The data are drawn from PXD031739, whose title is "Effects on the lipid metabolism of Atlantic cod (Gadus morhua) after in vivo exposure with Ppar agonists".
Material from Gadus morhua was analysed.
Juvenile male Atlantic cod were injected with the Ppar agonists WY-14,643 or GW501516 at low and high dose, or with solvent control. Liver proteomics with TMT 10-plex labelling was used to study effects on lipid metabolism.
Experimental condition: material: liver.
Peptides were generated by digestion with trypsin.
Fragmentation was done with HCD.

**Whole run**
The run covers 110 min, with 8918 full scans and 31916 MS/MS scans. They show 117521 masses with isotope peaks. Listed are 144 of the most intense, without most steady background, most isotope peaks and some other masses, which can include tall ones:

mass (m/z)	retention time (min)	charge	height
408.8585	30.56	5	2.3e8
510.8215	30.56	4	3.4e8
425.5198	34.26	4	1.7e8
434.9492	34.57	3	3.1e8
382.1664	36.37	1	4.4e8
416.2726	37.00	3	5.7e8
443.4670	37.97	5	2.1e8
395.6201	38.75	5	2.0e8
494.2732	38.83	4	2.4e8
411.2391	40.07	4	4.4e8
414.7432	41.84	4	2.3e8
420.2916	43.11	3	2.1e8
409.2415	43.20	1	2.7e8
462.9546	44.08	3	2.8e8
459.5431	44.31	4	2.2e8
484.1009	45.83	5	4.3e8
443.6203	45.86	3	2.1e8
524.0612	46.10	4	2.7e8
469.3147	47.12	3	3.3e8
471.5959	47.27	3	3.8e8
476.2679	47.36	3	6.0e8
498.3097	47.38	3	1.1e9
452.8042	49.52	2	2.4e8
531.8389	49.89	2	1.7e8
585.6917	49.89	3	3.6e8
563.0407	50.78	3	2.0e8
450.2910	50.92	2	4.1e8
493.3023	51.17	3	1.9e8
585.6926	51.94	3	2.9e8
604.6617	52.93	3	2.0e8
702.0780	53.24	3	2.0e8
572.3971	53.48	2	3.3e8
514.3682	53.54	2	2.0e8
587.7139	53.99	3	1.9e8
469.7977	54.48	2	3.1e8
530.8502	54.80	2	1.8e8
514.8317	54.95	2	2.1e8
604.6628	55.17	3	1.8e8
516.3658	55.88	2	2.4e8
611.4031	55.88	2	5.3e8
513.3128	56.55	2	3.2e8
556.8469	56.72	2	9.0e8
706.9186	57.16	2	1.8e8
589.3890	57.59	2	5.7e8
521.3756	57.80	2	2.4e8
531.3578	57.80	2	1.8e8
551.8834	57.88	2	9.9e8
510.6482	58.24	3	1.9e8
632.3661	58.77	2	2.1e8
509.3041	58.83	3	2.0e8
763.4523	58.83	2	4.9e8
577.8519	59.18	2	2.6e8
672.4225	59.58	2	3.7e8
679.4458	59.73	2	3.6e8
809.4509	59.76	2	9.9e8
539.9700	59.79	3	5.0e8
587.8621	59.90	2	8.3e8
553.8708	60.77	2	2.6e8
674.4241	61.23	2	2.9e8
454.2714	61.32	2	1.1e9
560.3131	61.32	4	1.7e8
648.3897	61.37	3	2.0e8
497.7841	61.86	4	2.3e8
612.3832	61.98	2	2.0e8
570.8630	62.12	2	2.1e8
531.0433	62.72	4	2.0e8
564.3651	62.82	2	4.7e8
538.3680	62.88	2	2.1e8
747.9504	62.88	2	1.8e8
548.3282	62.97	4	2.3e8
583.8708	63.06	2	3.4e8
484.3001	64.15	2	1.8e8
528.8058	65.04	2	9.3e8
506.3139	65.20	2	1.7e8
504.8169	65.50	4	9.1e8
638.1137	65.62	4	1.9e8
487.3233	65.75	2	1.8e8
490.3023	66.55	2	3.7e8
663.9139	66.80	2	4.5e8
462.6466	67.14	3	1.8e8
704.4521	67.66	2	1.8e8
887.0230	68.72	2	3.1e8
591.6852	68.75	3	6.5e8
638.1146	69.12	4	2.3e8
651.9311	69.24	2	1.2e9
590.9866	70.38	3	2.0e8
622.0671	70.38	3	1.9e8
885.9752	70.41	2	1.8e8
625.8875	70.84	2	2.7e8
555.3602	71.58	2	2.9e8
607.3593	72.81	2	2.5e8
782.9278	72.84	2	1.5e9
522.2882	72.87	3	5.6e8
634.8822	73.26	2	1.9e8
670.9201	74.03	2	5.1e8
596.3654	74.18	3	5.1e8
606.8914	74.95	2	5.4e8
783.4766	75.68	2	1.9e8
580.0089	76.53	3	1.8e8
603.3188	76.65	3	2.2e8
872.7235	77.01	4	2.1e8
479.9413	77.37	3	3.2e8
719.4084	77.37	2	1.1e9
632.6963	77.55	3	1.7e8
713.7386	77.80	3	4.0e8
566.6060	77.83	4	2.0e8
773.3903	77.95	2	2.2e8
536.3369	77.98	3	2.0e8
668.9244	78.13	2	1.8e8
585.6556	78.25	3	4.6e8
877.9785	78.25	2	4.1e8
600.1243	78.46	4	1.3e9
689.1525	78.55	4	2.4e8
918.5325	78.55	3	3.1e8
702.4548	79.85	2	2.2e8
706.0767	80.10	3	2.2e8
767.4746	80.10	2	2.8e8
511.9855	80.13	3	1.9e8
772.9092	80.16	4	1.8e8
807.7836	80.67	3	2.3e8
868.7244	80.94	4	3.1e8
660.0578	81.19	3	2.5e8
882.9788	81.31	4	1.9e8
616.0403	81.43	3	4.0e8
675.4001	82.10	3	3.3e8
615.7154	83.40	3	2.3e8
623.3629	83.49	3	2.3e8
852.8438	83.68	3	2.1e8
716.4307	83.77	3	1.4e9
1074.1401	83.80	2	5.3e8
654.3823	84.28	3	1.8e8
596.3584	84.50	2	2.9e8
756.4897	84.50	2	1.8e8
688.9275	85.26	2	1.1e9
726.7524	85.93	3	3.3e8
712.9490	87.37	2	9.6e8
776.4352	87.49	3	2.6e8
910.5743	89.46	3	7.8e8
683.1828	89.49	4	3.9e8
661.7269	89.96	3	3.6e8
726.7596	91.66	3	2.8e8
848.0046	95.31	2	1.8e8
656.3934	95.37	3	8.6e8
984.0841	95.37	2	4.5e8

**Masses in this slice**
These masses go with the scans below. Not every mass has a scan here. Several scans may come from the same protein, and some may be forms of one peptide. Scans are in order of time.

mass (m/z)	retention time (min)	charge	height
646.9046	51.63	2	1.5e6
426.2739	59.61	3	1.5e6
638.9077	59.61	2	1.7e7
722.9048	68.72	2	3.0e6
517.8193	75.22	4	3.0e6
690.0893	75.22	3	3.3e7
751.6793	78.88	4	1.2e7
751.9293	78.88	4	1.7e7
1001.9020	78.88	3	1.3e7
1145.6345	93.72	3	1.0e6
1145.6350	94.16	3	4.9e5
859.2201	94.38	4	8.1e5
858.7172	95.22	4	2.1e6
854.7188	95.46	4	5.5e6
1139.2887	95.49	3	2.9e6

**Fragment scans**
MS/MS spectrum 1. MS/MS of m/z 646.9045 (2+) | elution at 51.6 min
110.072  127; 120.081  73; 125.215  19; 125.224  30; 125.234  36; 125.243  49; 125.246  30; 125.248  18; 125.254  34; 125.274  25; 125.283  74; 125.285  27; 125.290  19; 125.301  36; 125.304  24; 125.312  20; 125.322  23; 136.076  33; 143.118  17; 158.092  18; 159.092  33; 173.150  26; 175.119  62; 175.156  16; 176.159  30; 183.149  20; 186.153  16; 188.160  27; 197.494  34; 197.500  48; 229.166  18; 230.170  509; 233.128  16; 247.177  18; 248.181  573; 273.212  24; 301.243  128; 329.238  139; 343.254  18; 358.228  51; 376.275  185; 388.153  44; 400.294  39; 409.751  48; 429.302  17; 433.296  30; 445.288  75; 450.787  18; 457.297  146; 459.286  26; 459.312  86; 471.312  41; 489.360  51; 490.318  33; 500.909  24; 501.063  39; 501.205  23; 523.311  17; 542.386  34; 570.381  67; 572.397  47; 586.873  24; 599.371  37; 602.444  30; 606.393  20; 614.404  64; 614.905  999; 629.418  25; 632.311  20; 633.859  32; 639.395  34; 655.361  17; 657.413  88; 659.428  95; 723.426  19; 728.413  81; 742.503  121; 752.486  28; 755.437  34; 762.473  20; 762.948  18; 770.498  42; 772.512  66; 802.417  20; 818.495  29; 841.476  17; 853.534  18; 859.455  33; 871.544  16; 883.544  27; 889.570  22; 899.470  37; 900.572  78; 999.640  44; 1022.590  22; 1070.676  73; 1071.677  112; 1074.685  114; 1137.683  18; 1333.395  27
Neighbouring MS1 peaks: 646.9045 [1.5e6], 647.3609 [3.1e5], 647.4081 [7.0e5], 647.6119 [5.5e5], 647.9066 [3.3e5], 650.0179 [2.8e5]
Peptide candidates:
  [+229.1629]-VQLSIM[+15.9949]K[+229.1629] - 99%
Assigned peaks:
cleaved tag: 230.17
a1: 301.24
b1: 329.24
y1: 376.28
y5-H2O^2+: 409.75
a2: 429.30
b2: 457.30
y2-CH4SO: 459.31
y2: 523.31
a3: 542.39
b3: 570.38
y3-CH4SO: 572.40
precursor-CH4SO^2+: 614.91
a4: 629.42
b4: 657.41
y4-CH4SO: 659.43
y4: 723.43
a5: 742.50
b5-H2O: 752.49
b5: 770.50
y5-CH4SO: 772.51
y5-H2O: 818.50
b6-CH4SO: 853.53
y6-CH4SO: 900.57

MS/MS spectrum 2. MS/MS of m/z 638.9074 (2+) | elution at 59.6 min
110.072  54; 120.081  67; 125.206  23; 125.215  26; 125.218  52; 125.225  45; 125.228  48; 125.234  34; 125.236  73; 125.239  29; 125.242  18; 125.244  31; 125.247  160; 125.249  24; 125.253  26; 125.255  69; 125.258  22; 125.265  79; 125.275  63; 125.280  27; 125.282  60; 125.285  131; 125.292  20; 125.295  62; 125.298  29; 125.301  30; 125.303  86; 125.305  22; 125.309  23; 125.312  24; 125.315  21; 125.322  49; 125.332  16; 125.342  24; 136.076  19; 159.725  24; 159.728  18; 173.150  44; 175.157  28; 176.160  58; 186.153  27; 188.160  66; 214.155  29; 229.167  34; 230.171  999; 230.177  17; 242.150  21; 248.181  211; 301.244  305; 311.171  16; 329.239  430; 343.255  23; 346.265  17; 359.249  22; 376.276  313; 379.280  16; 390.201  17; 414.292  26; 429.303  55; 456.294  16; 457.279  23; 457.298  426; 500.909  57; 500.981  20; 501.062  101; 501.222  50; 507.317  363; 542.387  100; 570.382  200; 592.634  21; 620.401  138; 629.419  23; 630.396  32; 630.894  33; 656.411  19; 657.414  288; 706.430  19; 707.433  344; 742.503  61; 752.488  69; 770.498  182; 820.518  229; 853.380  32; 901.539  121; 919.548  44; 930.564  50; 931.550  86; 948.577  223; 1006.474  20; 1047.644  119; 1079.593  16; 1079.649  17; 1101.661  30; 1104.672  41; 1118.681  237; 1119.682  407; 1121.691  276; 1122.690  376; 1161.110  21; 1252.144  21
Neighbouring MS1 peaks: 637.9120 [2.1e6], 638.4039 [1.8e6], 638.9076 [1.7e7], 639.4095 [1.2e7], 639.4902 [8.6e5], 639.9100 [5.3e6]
Relative to scan 1, this peptide measures about 15.99 Da lighter. Recurring here: that scan's b1, b2, b3, b4, b5 and y1. Shifted by that mass: that scan's y2 to 507.32, y4 to 707.43.
Peptide candidates:
  [+229.1629]-VQLSIMK[+229.1629] - 99%
Assigned peaks:
internal-QL-CO: 214.16
cleaved tag: 230.17
internal-QL: 242.15
a1: 301.24
b1: 329.24
y1-NH3: 359.25
y1: 376.28
a2: 429.30
b2: 457.30
y2: 507.32
a3: 542.39
b3: 570.38
y3: 620.40
a4: 629.42
precursor-NH3^2+: 630.40
precursor-NH3^2+ 13C: 630.89
b4: 657.41
y4: 707.43
a5: 742.50
b5-H2O: 752.49
b5: 770.50
y5: 820.52
b6: 901.54
y6-H2O: 930.56
y6-NH3: 931.55
y6: 948.58

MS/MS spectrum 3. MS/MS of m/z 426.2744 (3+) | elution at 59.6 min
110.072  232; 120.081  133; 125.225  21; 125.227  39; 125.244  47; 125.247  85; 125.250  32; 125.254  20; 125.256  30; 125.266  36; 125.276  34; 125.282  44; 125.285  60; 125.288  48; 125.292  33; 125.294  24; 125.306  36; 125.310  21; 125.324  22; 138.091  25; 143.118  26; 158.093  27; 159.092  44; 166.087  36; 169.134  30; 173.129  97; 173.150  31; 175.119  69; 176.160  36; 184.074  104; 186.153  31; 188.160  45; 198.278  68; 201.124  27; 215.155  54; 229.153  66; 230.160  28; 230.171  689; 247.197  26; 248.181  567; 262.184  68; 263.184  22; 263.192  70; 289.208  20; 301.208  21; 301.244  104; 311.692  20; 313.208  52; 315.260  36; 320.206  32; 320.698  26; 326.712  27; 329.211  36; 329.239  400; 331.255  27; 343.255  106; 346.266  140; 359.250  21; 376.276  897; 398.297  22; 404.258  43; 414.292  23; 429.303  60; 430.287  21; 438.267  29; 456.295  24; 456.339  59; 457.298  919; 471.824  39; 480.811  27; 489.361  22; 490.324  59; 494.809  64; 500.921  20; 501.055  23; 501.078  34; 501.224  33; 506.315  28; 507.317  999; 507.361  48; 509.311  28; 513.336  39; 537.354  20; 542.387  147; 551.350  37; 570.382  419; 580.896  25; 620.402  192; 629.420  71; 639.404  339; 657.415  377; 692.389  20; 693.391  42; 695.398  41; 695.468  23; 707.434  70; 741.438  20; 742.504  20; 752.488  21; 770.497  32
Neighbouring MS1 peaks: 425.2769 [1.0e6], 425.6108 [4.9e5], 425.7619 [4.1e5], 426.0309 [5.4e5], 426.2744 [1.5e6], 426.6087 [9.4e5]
Same neutral mass as scan 2, in a different charge state and at about the same time. Shared peaks include that scan's b2, b3, b4, b5, y1, y2, y3 and y4.
Peptide candidates:
  [+229.1629]-VQLSIMK[+229.1629] - 99%
Assigned peaks:
internal-LS-CO: 173.13
internal-LS: 201.12
cleaved tag: 230.17
a1: 301.24
b1: 329.24
y1-NH3: 359.25
y1: 376.28
a2: 429.30
b2: 457.30
y2: 507.32
a3: 542.39
b3: 570.38
y3: 620.40
a4: 629.42
b4-H2O: 639.40
b4: 657.42
y4: 707.43
a5: 742.50
b5-H2O: 752.49
b5: 770.50

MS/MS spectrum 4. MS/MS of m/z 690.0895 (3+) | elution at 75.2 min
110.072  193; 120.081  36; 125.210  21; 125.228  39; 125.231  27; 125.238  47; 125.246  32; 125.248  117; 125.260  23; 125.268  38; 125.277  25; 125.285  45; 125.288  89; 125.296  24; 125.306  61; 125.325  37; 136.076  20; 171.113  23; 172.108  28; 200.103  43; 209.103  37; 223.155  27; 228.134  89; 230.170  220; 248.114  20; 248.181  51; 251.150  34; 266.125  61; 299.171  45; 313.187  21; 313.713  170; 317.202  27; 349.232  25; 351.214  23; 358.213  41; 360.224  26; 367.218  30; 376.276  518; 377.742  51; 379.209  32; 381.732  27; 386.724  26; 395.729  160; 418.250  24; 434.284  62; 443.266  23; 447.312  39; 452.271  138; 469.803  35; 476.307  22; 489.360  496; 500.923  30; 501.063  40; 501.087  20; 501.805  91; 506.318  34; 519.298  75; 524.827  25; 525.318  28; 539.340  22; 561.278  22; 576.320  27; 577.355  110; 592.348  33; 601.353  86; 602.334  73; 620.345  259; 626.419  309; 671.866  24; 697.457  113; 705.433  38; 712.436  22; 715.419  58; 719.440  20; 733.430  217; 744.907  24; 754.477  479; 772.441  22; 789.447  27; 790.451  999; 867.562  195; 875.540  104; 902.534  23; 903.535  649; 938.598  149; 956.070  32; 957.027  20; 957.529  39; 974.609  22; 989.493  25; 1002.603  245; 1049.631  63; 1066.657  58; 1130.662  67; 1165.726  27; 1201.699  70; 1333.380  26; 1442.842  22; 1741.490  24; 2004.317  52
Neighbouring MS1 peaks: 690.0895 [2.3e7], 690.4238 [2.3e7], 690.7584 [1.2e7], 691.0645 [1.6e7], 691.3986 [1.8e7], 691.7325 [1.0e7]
Peptide candidates:
  [+229.1629]-STTTIGLVQALGAHLK[+229.1629] - 99%
Assigned peaks:
H immonium: 110.07
internal-IG: 171.11
internal-QA-CO: 172.11
internal-QA: 200.10
internal-AH: 209.10
internal-HL-CO: 223.16
internal-VQ: 228.13
cleaved tag: 230.17
internal-HL: 251.15
internal-GAH: 266.13
internal-VQA: 299.17
internal-QAL: 313.19
y3^2+: 313.71
b1: 317.20
y4^2+: 349.23
y1: 376.28
y5^2+: 377.74
internal-LGAH: 379.21
b2: 418.25
y6^2+: 434.28
y7^2+: 469.80
y2: 489.36
b3: 519.30
y8-NH3^2+: 525.32
a4: 592.35
b4-H2O: 602.33
b4: 620.35
y3: 626.42
y4: 697.46
a5: 705.43
b5-H2O: 715.42
b5: 733.43
y5: 754.48
b6-H2O: 772.44
b6: 790.45
y6: 867.56
a7: 875.54
b7: 903.54
y7: 938.60
a8: 974.61
b8: 1002.60
y8-NH3: 1049.63
y8: 1066.66
b9: 1130.66
y9: 1165.73
b10: 1201.70
b13: 1442.84

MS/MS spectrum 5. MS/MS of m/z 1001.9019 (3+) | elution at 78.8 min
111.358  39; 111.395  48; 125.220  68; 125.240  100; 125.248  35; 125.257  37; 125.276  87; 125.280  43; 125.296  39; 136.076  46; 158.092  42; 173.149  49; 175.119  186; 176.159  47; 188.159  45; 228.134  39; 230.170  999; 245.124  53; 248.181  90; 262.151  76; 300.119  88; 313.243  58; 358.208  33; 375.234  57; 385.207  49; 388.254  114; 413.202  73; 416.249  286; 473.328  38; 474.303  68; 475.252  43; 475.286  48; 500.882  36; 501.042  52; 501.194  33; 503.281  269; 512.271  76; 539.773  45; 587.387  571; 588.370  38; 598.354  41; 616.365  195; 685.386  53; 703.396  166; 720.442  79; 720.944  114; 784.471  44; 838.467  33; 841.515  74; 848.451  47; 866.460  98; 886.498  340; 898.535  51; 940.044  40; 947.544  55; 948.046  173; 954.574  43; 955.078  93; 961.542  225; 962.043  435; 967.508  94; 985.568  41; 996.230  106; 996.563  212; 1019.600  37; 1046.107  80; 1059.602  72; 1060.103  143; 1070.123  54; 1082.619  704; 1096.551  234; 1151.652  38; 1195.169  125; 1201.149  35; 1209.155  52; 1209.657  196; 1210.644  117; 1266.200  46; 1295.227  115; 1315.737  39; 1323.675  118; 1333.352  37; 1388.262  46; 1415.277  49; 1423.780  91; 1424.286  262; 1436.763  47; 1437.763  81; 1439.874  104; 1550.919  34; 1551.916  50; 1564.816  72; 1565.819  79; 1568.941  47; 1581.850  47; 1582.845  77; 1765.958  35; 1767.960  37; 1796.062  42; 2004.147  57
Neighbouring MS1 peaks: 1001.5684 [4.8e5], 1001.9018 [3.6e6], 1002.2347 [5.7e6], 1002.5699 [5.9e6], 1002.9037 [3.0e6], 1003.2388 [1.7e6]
Peptide candidates:
  [+229.1629]-WSISYTELNLQK[+229.1629]PVPSDIVISR - 99%
Assigned peaks:
Y immonium: 136.08
y1-NH3: 158.09
y1: 175.12
internal-LN: 228.13
cleaved tag: 230.17
y2-NH3: 245.12
y2: 262.15
internal-PSD: 300.12
y3-NH3: 358.21
y3: 375.23
a1: 388.25
internal-PSDI: 413.20
b1: 416.25
y4: 474.30
a2: 475.29
b2: 503.28
internal-PSDIV: 512.27
y5: 587.39
a3: 588.37
b3-H2O: 598.35
b3: 616.37
b4-H2O: 685.39
b4: 703.40
y11^2+: 720.44
y11^2+ 13C: 720.94
y12^2+: 784.47
a5: 838.47
b5-H2O: 848.45
b5: 866.46
y8: 886.50
y15^2+: 954.57
y15^2+ 13C: 955.08
b12^2+: 961.54
b12^2+ 13C: 962.04
b6: 967.51
y9: 985.57
precursor-NH3^3+: 996.23
precursor-NH3^3+ 13C: 996.56
b14^2+: 1059.60
b14^2+ 13C: 1060.10
y10: 1082.62
b7: 1096.55
b16^2+: 1151.65
b17^2+: 1209.16
b9: 1323.68
b10: 1436.76
b10 13C: 1437.76
y11: 1439.87
y12-NH3: 1550.92
y12-NH3 13C: 1551.92
b11: 1564.82
b11 13C: 1565.82

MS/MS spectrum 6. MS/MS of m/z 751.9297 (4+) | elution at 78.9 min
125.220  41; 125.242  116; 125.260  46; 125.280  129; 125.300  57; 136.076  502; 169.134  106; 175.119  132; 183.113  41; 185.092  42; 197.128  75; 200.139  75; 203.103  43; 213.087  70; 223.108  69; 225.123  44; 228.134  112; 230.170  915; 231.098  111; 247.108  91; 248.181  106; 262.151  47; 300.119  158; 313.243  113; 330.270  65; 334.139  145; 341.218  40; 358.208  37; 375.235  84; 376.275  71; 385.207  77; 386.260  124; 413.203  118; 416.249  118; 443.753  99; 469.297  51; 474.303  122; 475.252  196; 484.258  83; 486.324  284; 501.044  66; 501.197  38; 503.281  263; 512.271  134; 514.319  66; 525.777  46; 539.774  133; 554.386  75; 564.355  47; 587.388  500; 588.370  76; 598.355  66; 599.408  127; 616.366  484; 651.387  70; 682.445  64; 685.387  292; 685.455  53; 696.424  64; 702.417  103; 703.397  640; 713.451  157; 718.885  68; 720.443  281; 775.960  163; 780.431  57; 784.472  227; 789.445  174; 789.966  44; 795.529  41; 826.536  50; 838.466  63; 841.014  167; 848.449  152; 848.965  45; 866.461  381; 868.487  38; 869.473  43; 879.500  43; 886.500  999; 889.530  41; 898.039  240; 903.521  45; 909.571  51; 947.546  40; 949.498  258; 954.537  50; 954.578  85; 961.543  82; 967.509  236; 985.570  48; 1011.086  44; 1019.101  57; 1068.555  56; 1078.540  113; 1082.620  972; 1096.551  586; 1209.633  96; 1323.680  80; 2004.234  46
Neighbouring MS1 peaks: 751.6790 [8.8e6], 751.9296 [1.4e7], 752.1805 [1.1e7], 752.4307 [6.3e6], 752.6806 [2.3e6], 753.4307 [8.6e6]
Peptide candidates:
  [+229.1629]-WSISYTELNLQK[+229.1629]PVPSDIVISR picked at isotope +1 - 99%
Assigned peaks:
Y immonium: 136.08
internal-PV-CO: 169.13
y1: 175.12
internal-PS: 185.09
internal-PV: 197.13
internal-LN-CO: 200.14
internal-TE-CO: 203.10
internal-TE-H2O: 213.09
internal-LN: 228.13
cleaved tag: 230.17
internal-TE: 231.10
y2: 262.15
internal-PSD: 300.12
internal-LNL: 341.22
y3-NH3: 358.21
y3: 375.24
internal-PSDI: 413.20
b1: 416.25
y8^2+: 443.75
y4: 474.30
internal-QK[+229.1629]: 486.32
b2: 503.28
internal-PSDIV: 512.27
internal-K[+229.1629]PV: 554.39
y5: 587.39
a3: 588.37
b3-H2O: 598.36
internal-LQK[+229.1629]: 599.41
b3: 616.37
internal-QK[+229.1629]PV: 682.45
b4-H2O: 685.39
y6: 702.42
b4: 703.40
internal-NLQK[+229.1629]: 713.45
y11^2+: 720.44
y12-NH3^2+: 775.96
y12^2+: 784.47
y7: 789.45
a5: 838.47
y13^2+: 841.01
b5-H2O: 848.45
b5: 866.46
y8-H2O: 868.49
y8-NH3: 869.47
y8: 886.50
y14-NH3^2+: 889.53
y14^2+: 898.04
b6-H2O: 949.50
y15^2+: 954.58
b12^2+: 961.54
b6: 967.51
y9: 985.57
y16^2+: 1019.10
a7: 1068.56
b7-H2O: 1078.54
y10: 1082.62
b7: 1096.55
b8: 1209.63
b9: 1323.68

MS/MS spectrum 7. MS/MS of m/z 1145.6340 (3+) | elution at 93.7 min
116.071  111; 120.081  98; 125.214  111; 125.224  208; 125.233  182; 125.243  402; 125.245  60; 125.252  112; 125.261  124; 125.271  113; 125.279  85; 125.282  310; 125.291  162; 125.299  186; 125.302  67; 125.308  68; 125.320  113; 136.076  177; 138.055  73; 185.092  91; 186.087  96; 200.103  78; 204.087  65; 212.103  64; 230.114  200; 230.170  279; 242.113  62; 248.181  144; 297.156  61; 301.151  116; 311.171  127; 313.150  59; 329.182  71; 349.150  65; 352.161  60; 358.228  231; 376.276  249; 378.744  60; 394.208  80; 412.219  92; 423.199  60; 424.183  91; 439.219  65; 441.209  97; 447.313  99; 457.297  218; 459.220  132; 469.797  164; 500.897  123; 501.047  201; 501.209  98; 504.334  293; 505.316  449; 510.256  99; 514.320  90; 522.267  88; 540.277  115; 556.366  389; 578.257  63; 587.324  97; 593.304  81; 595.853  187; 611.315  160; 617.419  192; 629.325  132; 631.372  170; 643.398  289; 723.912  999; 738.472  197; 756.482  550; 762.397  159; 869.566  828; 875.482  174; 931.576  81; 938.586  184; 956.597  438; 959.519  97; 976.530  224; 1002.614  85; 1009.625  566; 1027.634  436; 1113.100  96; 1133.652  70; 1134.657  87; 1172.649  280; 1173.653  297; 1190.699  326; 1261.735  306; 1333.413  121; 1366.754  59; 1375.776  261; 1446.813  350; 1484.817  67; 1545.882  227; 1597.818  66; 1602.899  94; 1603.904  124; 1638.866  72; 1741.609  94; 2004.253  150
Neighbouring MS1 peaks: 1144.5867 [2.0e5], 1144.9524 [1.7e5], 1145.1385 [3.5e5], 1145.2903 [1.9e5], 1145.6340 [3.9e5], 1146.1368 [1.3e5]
Peptide candidates:
  [+229.1629]-EQAGFITPVPGGVGPMTVAM[+15.9949]LMANTVLGAK[+229.1629] picked at isotope +3 - 45%
  [+229.1629]-EQAGFITPVPGGVGPM[+15.9949]TVAMLMANTVLGAK[+229.1629] picked at isotope +3 - 30%
  [+229.1629]-EQAGFITPVP[+15.9949]GGVGPMTVAMLMANTVLGAK[+229.1629] picked at isotope +3 - 10%
Assigned peaks under the best match:
F immonium: 120.08
internal-PGG: 212.10
cleaved tag: 230.17
internal-VPGG: 311.17
y1: 376.28
y2: 447.31
y3: 504.33
y4: 617.42
b5: 762.40
b6: 875.48
y7: 931.58
b7: 976.53
y8: 1002.61
y9: 1133.65
y9 13C: 1134.66
b9: 1172.65
b9 13C: 1173.65

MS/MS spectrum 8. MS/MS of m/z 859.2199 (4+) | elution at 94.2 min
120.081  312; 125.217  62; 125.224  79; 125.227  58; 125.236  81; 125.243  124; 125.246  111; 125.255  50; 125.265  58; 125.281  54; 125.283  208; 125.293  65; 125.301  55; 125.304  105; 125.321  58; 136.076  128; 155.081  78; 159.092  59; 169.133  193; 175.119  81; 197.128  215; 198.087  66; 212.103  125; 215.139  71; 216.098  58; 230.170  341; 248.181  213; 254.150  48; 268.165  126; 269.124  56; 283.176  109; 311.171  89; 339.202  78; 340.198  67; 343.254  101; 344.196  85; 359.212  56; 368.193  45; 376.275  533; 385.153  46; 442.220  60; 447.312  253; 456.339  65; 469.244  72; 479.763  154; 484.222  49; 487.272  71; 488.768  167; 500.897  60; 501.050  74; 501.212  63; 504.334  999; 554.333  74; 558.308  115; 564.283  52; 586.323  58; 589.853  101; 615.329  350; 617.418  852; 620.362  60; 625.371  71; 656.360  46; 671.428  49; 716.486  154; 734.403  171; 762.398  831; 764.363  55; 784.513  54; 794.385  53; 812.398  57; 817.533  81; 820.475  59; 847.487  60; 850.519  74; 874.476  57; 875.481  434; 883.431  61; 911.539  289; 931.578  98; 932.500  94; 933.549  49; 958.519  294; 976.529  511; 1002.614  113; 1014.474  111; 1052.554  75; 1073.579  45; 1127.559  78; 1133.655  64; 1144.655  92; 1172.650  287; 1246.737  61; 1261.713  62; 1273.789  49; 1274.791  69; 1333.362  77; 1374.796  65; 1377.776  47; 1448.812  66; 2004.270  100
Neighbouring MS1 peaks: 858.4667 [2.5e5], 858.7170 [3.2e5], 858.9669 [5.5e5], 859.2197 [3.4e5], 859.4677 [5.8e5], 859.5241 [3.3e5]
Peptide candidates:
  [+229.1629]-EQAGFITPVPGGVGPM[+15.9949]TVAMLMANTVLGAK[+229.1629] picked at isotope +2 - 65%
  [+229.1629]-EQAGFITPVP[+15.9949]GGVGPMTVAMLMANTVLGAK[+229.1629] picked at isotope +2 - 25%
  [+229.1629]-EQAGFITPVPGGVGPMTVAM[+15.9949]LMANTVLGAK[+229.1629] picked at isotope +2 - 5%
Assigned peaks under the best match:
F immonium: 120.08
internal-PG: 155.08
internal-PV-CO: 169.13
internal-PV: 197.13
internal-NT-H2O: 198.09
internal-PGG: 212.10
internal-IT: 215.14
internal-NT: 216.10
cleaved tag: 230.17
internal-VPG: 254.15
internal-VPGG: 311.17
b1: 359.21
internal-PGGVG: 368.19
y1: 376.28
y2: 447.31
b2: 487.27
y3: 504.33
b3: 558.31
b4: 615.33
y4: 617.42
y5: 716.49
a5: 734.40
b5: 762.40
y6: 817.53
a6: 847.49
b6: 875.48
y7: 931.58
b7-H2O: 958.52
b7: 976.53
y8: 1002.61
b8: 1073.58
y9: 1133.66
a9: 1144.66
b9: 1172.65
y10: 1246.74
y11: 1377.78
y12: 1448.81

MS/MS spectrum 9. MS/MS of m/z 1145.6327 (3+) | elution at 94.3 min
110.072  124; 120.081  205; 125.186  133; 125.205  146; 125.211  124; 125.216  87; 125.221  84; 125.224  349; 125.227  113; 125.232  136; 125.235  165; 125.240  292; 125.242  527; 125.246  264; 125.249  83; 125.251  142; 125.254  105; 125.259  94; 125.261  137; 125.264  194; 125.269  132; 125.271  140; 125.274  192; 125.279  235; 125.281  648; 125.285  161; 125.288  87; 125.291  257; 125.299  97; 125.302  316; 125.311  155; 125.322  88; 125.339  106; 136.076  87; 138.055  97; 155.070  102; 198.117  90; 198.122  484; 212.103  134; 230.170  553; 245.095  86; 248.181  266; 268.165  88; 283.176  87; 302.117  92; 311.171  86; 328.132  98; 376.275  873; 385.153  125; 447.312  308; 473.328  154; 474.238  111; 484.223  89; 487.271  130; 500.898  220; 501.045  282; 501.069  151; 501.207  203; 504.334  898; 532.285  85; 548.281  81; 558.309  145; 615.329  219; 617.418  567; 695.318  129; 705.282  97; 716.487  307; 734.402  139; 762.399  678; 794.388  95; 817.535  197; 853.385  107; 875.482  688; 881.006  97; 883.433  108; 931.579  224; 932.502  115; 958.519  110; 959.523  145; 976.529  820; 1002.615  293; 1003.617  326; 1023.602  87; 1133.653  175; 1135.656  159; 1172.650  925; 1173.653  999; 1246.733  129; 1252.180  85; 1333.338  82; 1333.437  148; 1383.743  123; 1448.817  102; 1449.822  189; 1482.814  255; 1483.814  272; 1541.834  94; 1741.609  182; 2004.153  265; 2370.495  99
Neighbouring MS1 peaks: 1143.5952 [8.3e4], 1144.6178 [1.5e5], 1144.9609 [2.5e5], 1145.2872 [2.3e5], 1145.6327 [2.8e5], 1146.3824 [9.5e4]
Peptide candidates:
  [+229.1629]-EQAGFITPVPGGVGPM[+15.9949]TVAMLMANTVLGAK[+229.1629] picked at isotope +3 - 80%
  [+229.1629]-EQAGFITPVPGGVGPMTVAM[+15.9949]LMANTVLGAK[+229.1629] picked at isotope +3 - 5%
Assigned peaks under the best match:
F immonium: 120.08
internal-PGG: 212.10
cleaved tag: 230.17
internal-GPM[+15.9949]: 302.12
internal-VPGG: 311.17
y1: 376.28
y2: 447.31
b2: 487.27
y3: 504.33
b3: 558.31
b4: 615.33
y4: 617.42
y5: 716.49
a5: 734.40
b5: 762.40
y6: 817.54
b6: 875.48
y7: 931.58
b7-H2O: 958.52
b7-H2O 13C: 959.52
b7: 976.53
y8: 1002.62
y8 13C: 1003.62
y9: 1133.65
b9: 1172.65
b9 13C: 1173.65
y10: 1246.73
b12: 1383.74
y12: 1448.82
y12 13C: 1449.82
b13: 1482.81
b13 13C: 1483.81

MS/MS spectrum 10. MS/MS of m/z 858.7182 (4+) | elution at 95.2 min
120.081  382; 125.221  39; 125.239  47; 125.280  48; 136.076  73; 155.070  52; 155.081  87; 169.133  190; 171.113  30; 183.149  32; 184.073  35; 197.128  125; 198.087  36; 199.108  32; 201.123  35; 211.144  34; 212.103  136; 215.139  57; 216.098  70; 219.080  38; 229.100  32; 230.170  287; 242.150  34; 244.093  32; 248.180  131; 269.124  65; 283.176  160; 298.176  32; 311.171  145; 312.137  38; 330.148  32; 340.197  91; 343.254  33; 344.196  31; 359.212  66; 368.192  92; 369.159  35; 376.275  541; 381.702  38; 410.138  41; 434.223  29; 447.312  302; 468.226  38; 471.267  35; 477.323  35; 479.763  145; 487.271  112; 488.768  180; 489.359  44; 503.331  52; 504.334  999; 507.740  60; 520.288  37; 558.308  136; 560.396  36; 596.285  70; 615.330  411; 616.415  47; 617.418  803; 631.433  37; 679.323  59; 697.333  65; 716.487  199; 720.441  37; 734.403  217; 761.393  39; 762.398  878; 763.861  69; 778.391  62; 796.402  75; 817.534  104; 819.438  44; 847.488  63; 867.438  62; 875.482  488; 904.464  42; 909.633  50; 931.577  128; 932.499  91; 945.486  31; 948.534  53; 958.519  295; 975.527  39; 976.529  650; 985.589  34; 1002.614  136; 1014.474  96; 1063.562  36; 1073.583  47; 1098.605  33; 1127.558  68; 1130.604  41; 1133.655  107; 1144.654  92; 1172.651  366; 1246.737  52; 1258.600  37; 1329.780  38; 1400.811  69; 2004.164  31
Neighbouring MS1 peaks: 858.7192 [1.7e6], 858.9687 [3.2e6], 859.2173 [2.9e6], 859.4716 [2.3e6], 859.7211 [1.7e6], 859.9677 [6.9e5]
Peptide candidates:
  [+229.1629]-EQAGFITPVPGGVGPMTVAM[+15.9949]LMANTVLGAK[+229.1629] - 50%
  [+229.1629]-EQAGFITPVPGGVGPM[+15.9949]TVAMLMANTVLGAK[+229.1629] - 50%
Assigned peaks under the best match:
F immonium: 120.08
internal-PG: 155.08
internal-PV-CO: 169.13
internal-VA: 171.11
internal-PV: 197.13
internal-NT-H2O: 198.09
internal-TP: 199.11
internal-TV: 201.12
internal-PGG: 212.10
internal-IT: 215.14
internal-NT: 216.10
internal-AM[+15.9949]: 219.08
internal-PM: 229.10
cleaved tag: 230.17
internal-LGA: 242.15
internal-TPV: 298.18
internal-VPGG: 311.17
internal-PMT-H2O: 312.14
internal-PMT: 330.15
b1: 359.21
internal-PGGVG: 368.19
y1: 376.28
y2: 447.31
b2: 487.27
y3: 504.33
b3: 558.31
b4: 615.33
y4: 617.42
y5: 716.49
a5: 734.40
b5: 762.40
y6: 817.53
a6: 847.49
b6: 875.48
y7: 931.58
a7: 948.53
b7-H2O: 958.52
y17^2+: 975.53
b7: 976.53
y8-NH3: 985.59
y8: 1002.61
b8: 1073.58
y21-CH4SO^2+: 1098.61
y21^2+: 1130.60
y9: 1133.66
a9: 1144.65
b9: 1172.65
y10: 1246.74
y11-CH4SO: 1329.78
y12-CH4SO: 1400.81

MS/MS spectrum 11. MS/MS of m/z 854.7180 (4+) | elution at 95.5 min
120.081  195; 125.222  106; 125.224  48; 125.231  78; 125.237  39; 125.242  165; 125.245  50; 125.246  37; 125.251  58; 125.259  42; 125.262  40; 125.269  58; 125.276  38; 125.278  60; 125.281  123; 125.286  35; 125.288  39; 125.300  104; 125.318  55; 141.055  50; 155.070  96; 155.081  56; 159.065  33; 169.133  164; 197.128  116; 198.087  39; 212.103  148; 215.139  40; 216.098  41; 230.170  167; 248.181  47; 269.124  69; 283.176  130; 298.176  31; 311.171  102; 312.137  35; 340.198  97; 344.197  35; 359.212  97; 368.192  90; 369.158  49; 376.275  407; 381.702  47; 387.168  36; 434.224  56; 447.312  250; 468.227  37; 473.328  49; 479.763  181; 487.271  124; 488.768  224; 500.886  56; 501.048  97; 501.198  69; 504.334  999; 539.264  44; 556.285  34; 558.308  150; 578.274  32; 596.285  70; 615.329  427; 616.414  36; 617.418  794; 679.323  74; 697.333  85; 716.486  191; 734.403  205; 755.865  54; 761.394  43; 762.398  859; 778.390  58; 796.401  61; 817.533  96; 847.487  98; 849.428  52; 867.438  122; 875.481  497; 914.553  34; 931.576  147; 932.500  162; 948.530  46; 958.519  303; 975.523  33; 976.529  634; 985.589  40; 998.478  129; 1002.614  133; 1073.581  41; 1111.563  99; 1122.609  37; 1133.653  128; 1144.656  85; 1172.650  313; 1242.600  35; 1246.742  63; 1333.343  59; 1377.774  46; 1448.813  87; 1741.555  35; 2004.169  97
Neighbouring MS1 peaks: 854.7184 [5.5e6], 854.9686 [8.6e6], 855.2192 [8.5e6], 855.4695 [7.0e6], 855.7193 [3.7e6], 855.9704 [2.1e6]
Peptide candidates:
  [+229.1629]-EQAGFITPVPGGVGPMTVAMLMANTVLGAK[+229.1629] - 99%
Assigned peaks:
F immonium: 120.08
internal-PG: 155.08
internal-PV-CO: 169.13
internal-PV: 197.13
internal-NT-H2O: 198.09
internal-PGG: 212.10
internal-IT: 215.14
internal-NT: 216.10
cleaved tag: 230.17
internal-TPV: 298.18
internal-VPGG: 311.17
b1: 359.21
internal-PGGVG: 368.19
y1: 376.28
internal-GPMT: 387.17
y2: 447.31
b2: 487.27
y3: 504.33
b3: 558.31
b4: 615.33
y4: 617.42
y5: 716.49
a5: 734.40
b5: 762.40
y6: 817.53
a6: 847.49
b6: 875.48
y7-NH3: 914.55
y7: 931.58
a7: 948.53
b7-H2O: 958.52
b7: 976.53
y8-NH3: 985.59
y8: 1002.61
b8: 1073.58
y21^2+: 1122.61
y9: 1133.65
a9: 1144.66
b9: 1172.65
y10: 1246.74
y11: 1377.77
y12: 1448.81

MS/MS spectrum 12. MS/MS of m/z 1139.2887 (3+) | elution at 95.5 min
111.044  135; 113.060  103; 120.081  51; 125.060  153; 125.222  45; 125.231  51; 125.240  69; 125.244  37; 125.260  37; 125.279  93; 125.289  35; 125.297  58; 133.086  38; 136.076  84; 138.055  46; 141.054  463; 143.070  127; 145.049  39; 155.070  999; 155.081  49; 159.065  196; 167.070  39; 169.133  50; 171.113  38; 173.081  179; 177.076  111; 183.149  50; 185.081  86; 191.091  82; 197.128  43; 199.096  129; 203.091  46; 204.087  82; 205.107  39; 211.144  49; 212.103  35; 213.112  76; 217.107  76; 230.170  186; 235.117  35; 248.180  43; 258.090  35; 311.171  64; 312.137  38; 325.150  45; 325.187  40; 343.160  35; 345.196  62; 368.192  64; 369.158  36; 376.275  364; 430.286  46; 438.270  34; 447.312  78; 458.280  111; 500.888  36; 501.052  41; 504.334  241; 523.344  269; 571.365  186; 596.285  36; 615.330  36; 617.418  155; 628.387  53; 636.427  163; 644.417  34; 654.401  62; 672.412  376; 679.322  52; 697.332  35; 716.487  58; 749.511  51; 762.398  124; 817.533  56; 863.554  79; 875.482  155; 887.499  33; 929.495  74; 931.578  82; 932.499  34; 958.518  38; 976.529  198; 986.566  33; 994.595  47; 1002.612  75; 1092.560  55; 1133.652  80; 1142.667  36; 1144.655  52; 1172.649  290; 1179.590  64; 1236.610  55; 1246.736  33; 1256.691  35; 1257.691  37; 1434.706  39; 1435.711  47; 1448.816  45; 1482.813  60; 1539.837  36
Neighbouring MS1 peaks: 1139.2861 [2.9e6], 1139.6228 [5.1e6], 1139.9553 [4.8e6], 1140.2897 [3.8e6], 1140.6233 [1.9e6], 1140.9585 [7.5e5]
Same neutral mass as scan 11, in a different charge state and at about the same time. Shared peaks include scan 11's y4, y5, y6, y7, y8, y9, y10 and y12.
Peptide candidates:
  [+229.1629]-EQAGFITPVPGGVGPMTVAMLMANTVLGAK[+229.1629] - 99%
Assigned peaks:
F immonium: 120.08
internal-PGG: 212.10
cleaved tag: 230.17
internal-VPGG: 311.17
internal-PGGVG: 368.19
y1: 376.28
y2-NH3: 430.29
y2: 447.31
y3: 504.33
b4: 615.33
y4: 617.42
y5: 716.49
b5: 762.40
y6: 817.53
b6: 875.48
y7: 931.58
b7-H2O: 958.52
b7: 976.53
y8: 1002.61
y9: 1133.65
a9: 1144.66
b9: 1172.65
y10: 1246.74
y12: 1448.82
b13: 1482.81
b14: 1539.84

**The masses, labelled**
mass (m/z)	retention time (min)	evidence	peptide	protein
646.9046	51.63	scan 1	[+229.1629]-VQLSIM[+15.9949]K[+229.1629]	mthfd1b
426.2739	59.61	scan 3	[+229.1629]-VQLSIMK[+229.1629]	mthfd1b
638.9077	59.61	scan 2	[+229.1629]-VQLSIMK[+229.1629]	mthfd1b
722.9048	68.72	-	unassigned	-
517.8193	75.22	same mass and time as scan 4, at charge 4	[+229.1629]-STTTIGLVQALGAHLK[+229.1629]	mthfd1b
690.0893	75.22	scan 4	[+229.1629]-STTTIGLVQALGAHLK[+229.1629]	mthfd1b
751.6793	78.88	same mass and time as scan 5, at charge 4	[+229.1629]-WSISYTELNLQK[+229.1629]PVPSDIVISR	mthfd1b
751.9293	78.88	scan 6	[+229.1629]-WSISYTELNLQK[+229.1629]PVPSDIVISR picked at isotope +1	mthfd1b
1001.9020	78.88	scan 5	[+229.1629]-WSISYTELNLQK[+229.1629]PVPSDIVISR	mthfd1b
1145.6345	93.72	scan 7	[+229.1629]-EQAGFITPVPGGVGPMTVAM[+15.9949]LMANTVLGAK[+229.1629] picked at isotope +3 (site uncertain)	mthfd1b
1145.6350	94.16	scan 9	[+229.1629]-EQAGFITPVPGGVGPM[+15.9949]TVAMLMANTVLGAK[+229.1629] picked at isotope +3 (site uncertain)	mthfd1b
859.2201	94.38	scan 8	[+229.1629]-EQAGFITPVPGGVGPM[+15.9949]TVAMLMANTVLGAK[+229.1629] picked at isotope +2 (site uncertain)	mthfd1b
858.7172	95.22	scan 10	[+229.1629]-EQAGFITPVPGGVGPMTVAM[+15.9949]LMANTVLGAK[+229.1629] (site uncertain)	mthfd1b
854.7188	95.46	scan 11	[+229.1629]-EQAGFITPVPGGVGPMTVAMLMANTVLGAK[+229.1629]	mthfd1b
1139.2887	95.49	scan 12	[+229.1629]-EQAGFITPVPGGVGPMTVAMLMANTVLGAK[+229.1629]	mthfd1b

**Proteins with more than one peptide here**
- Scans 1, 2, 3, 4, 5, 6, 7, 8, 9, 10, 11 and 12: 4 peptides of C-1-tetrahydrofolate synthase, cytoplasmic (mthfd1b, A0A8C5A140). These scans cover residues 262-291, 302-323, 354-360 and 386-401 of its 934 residues.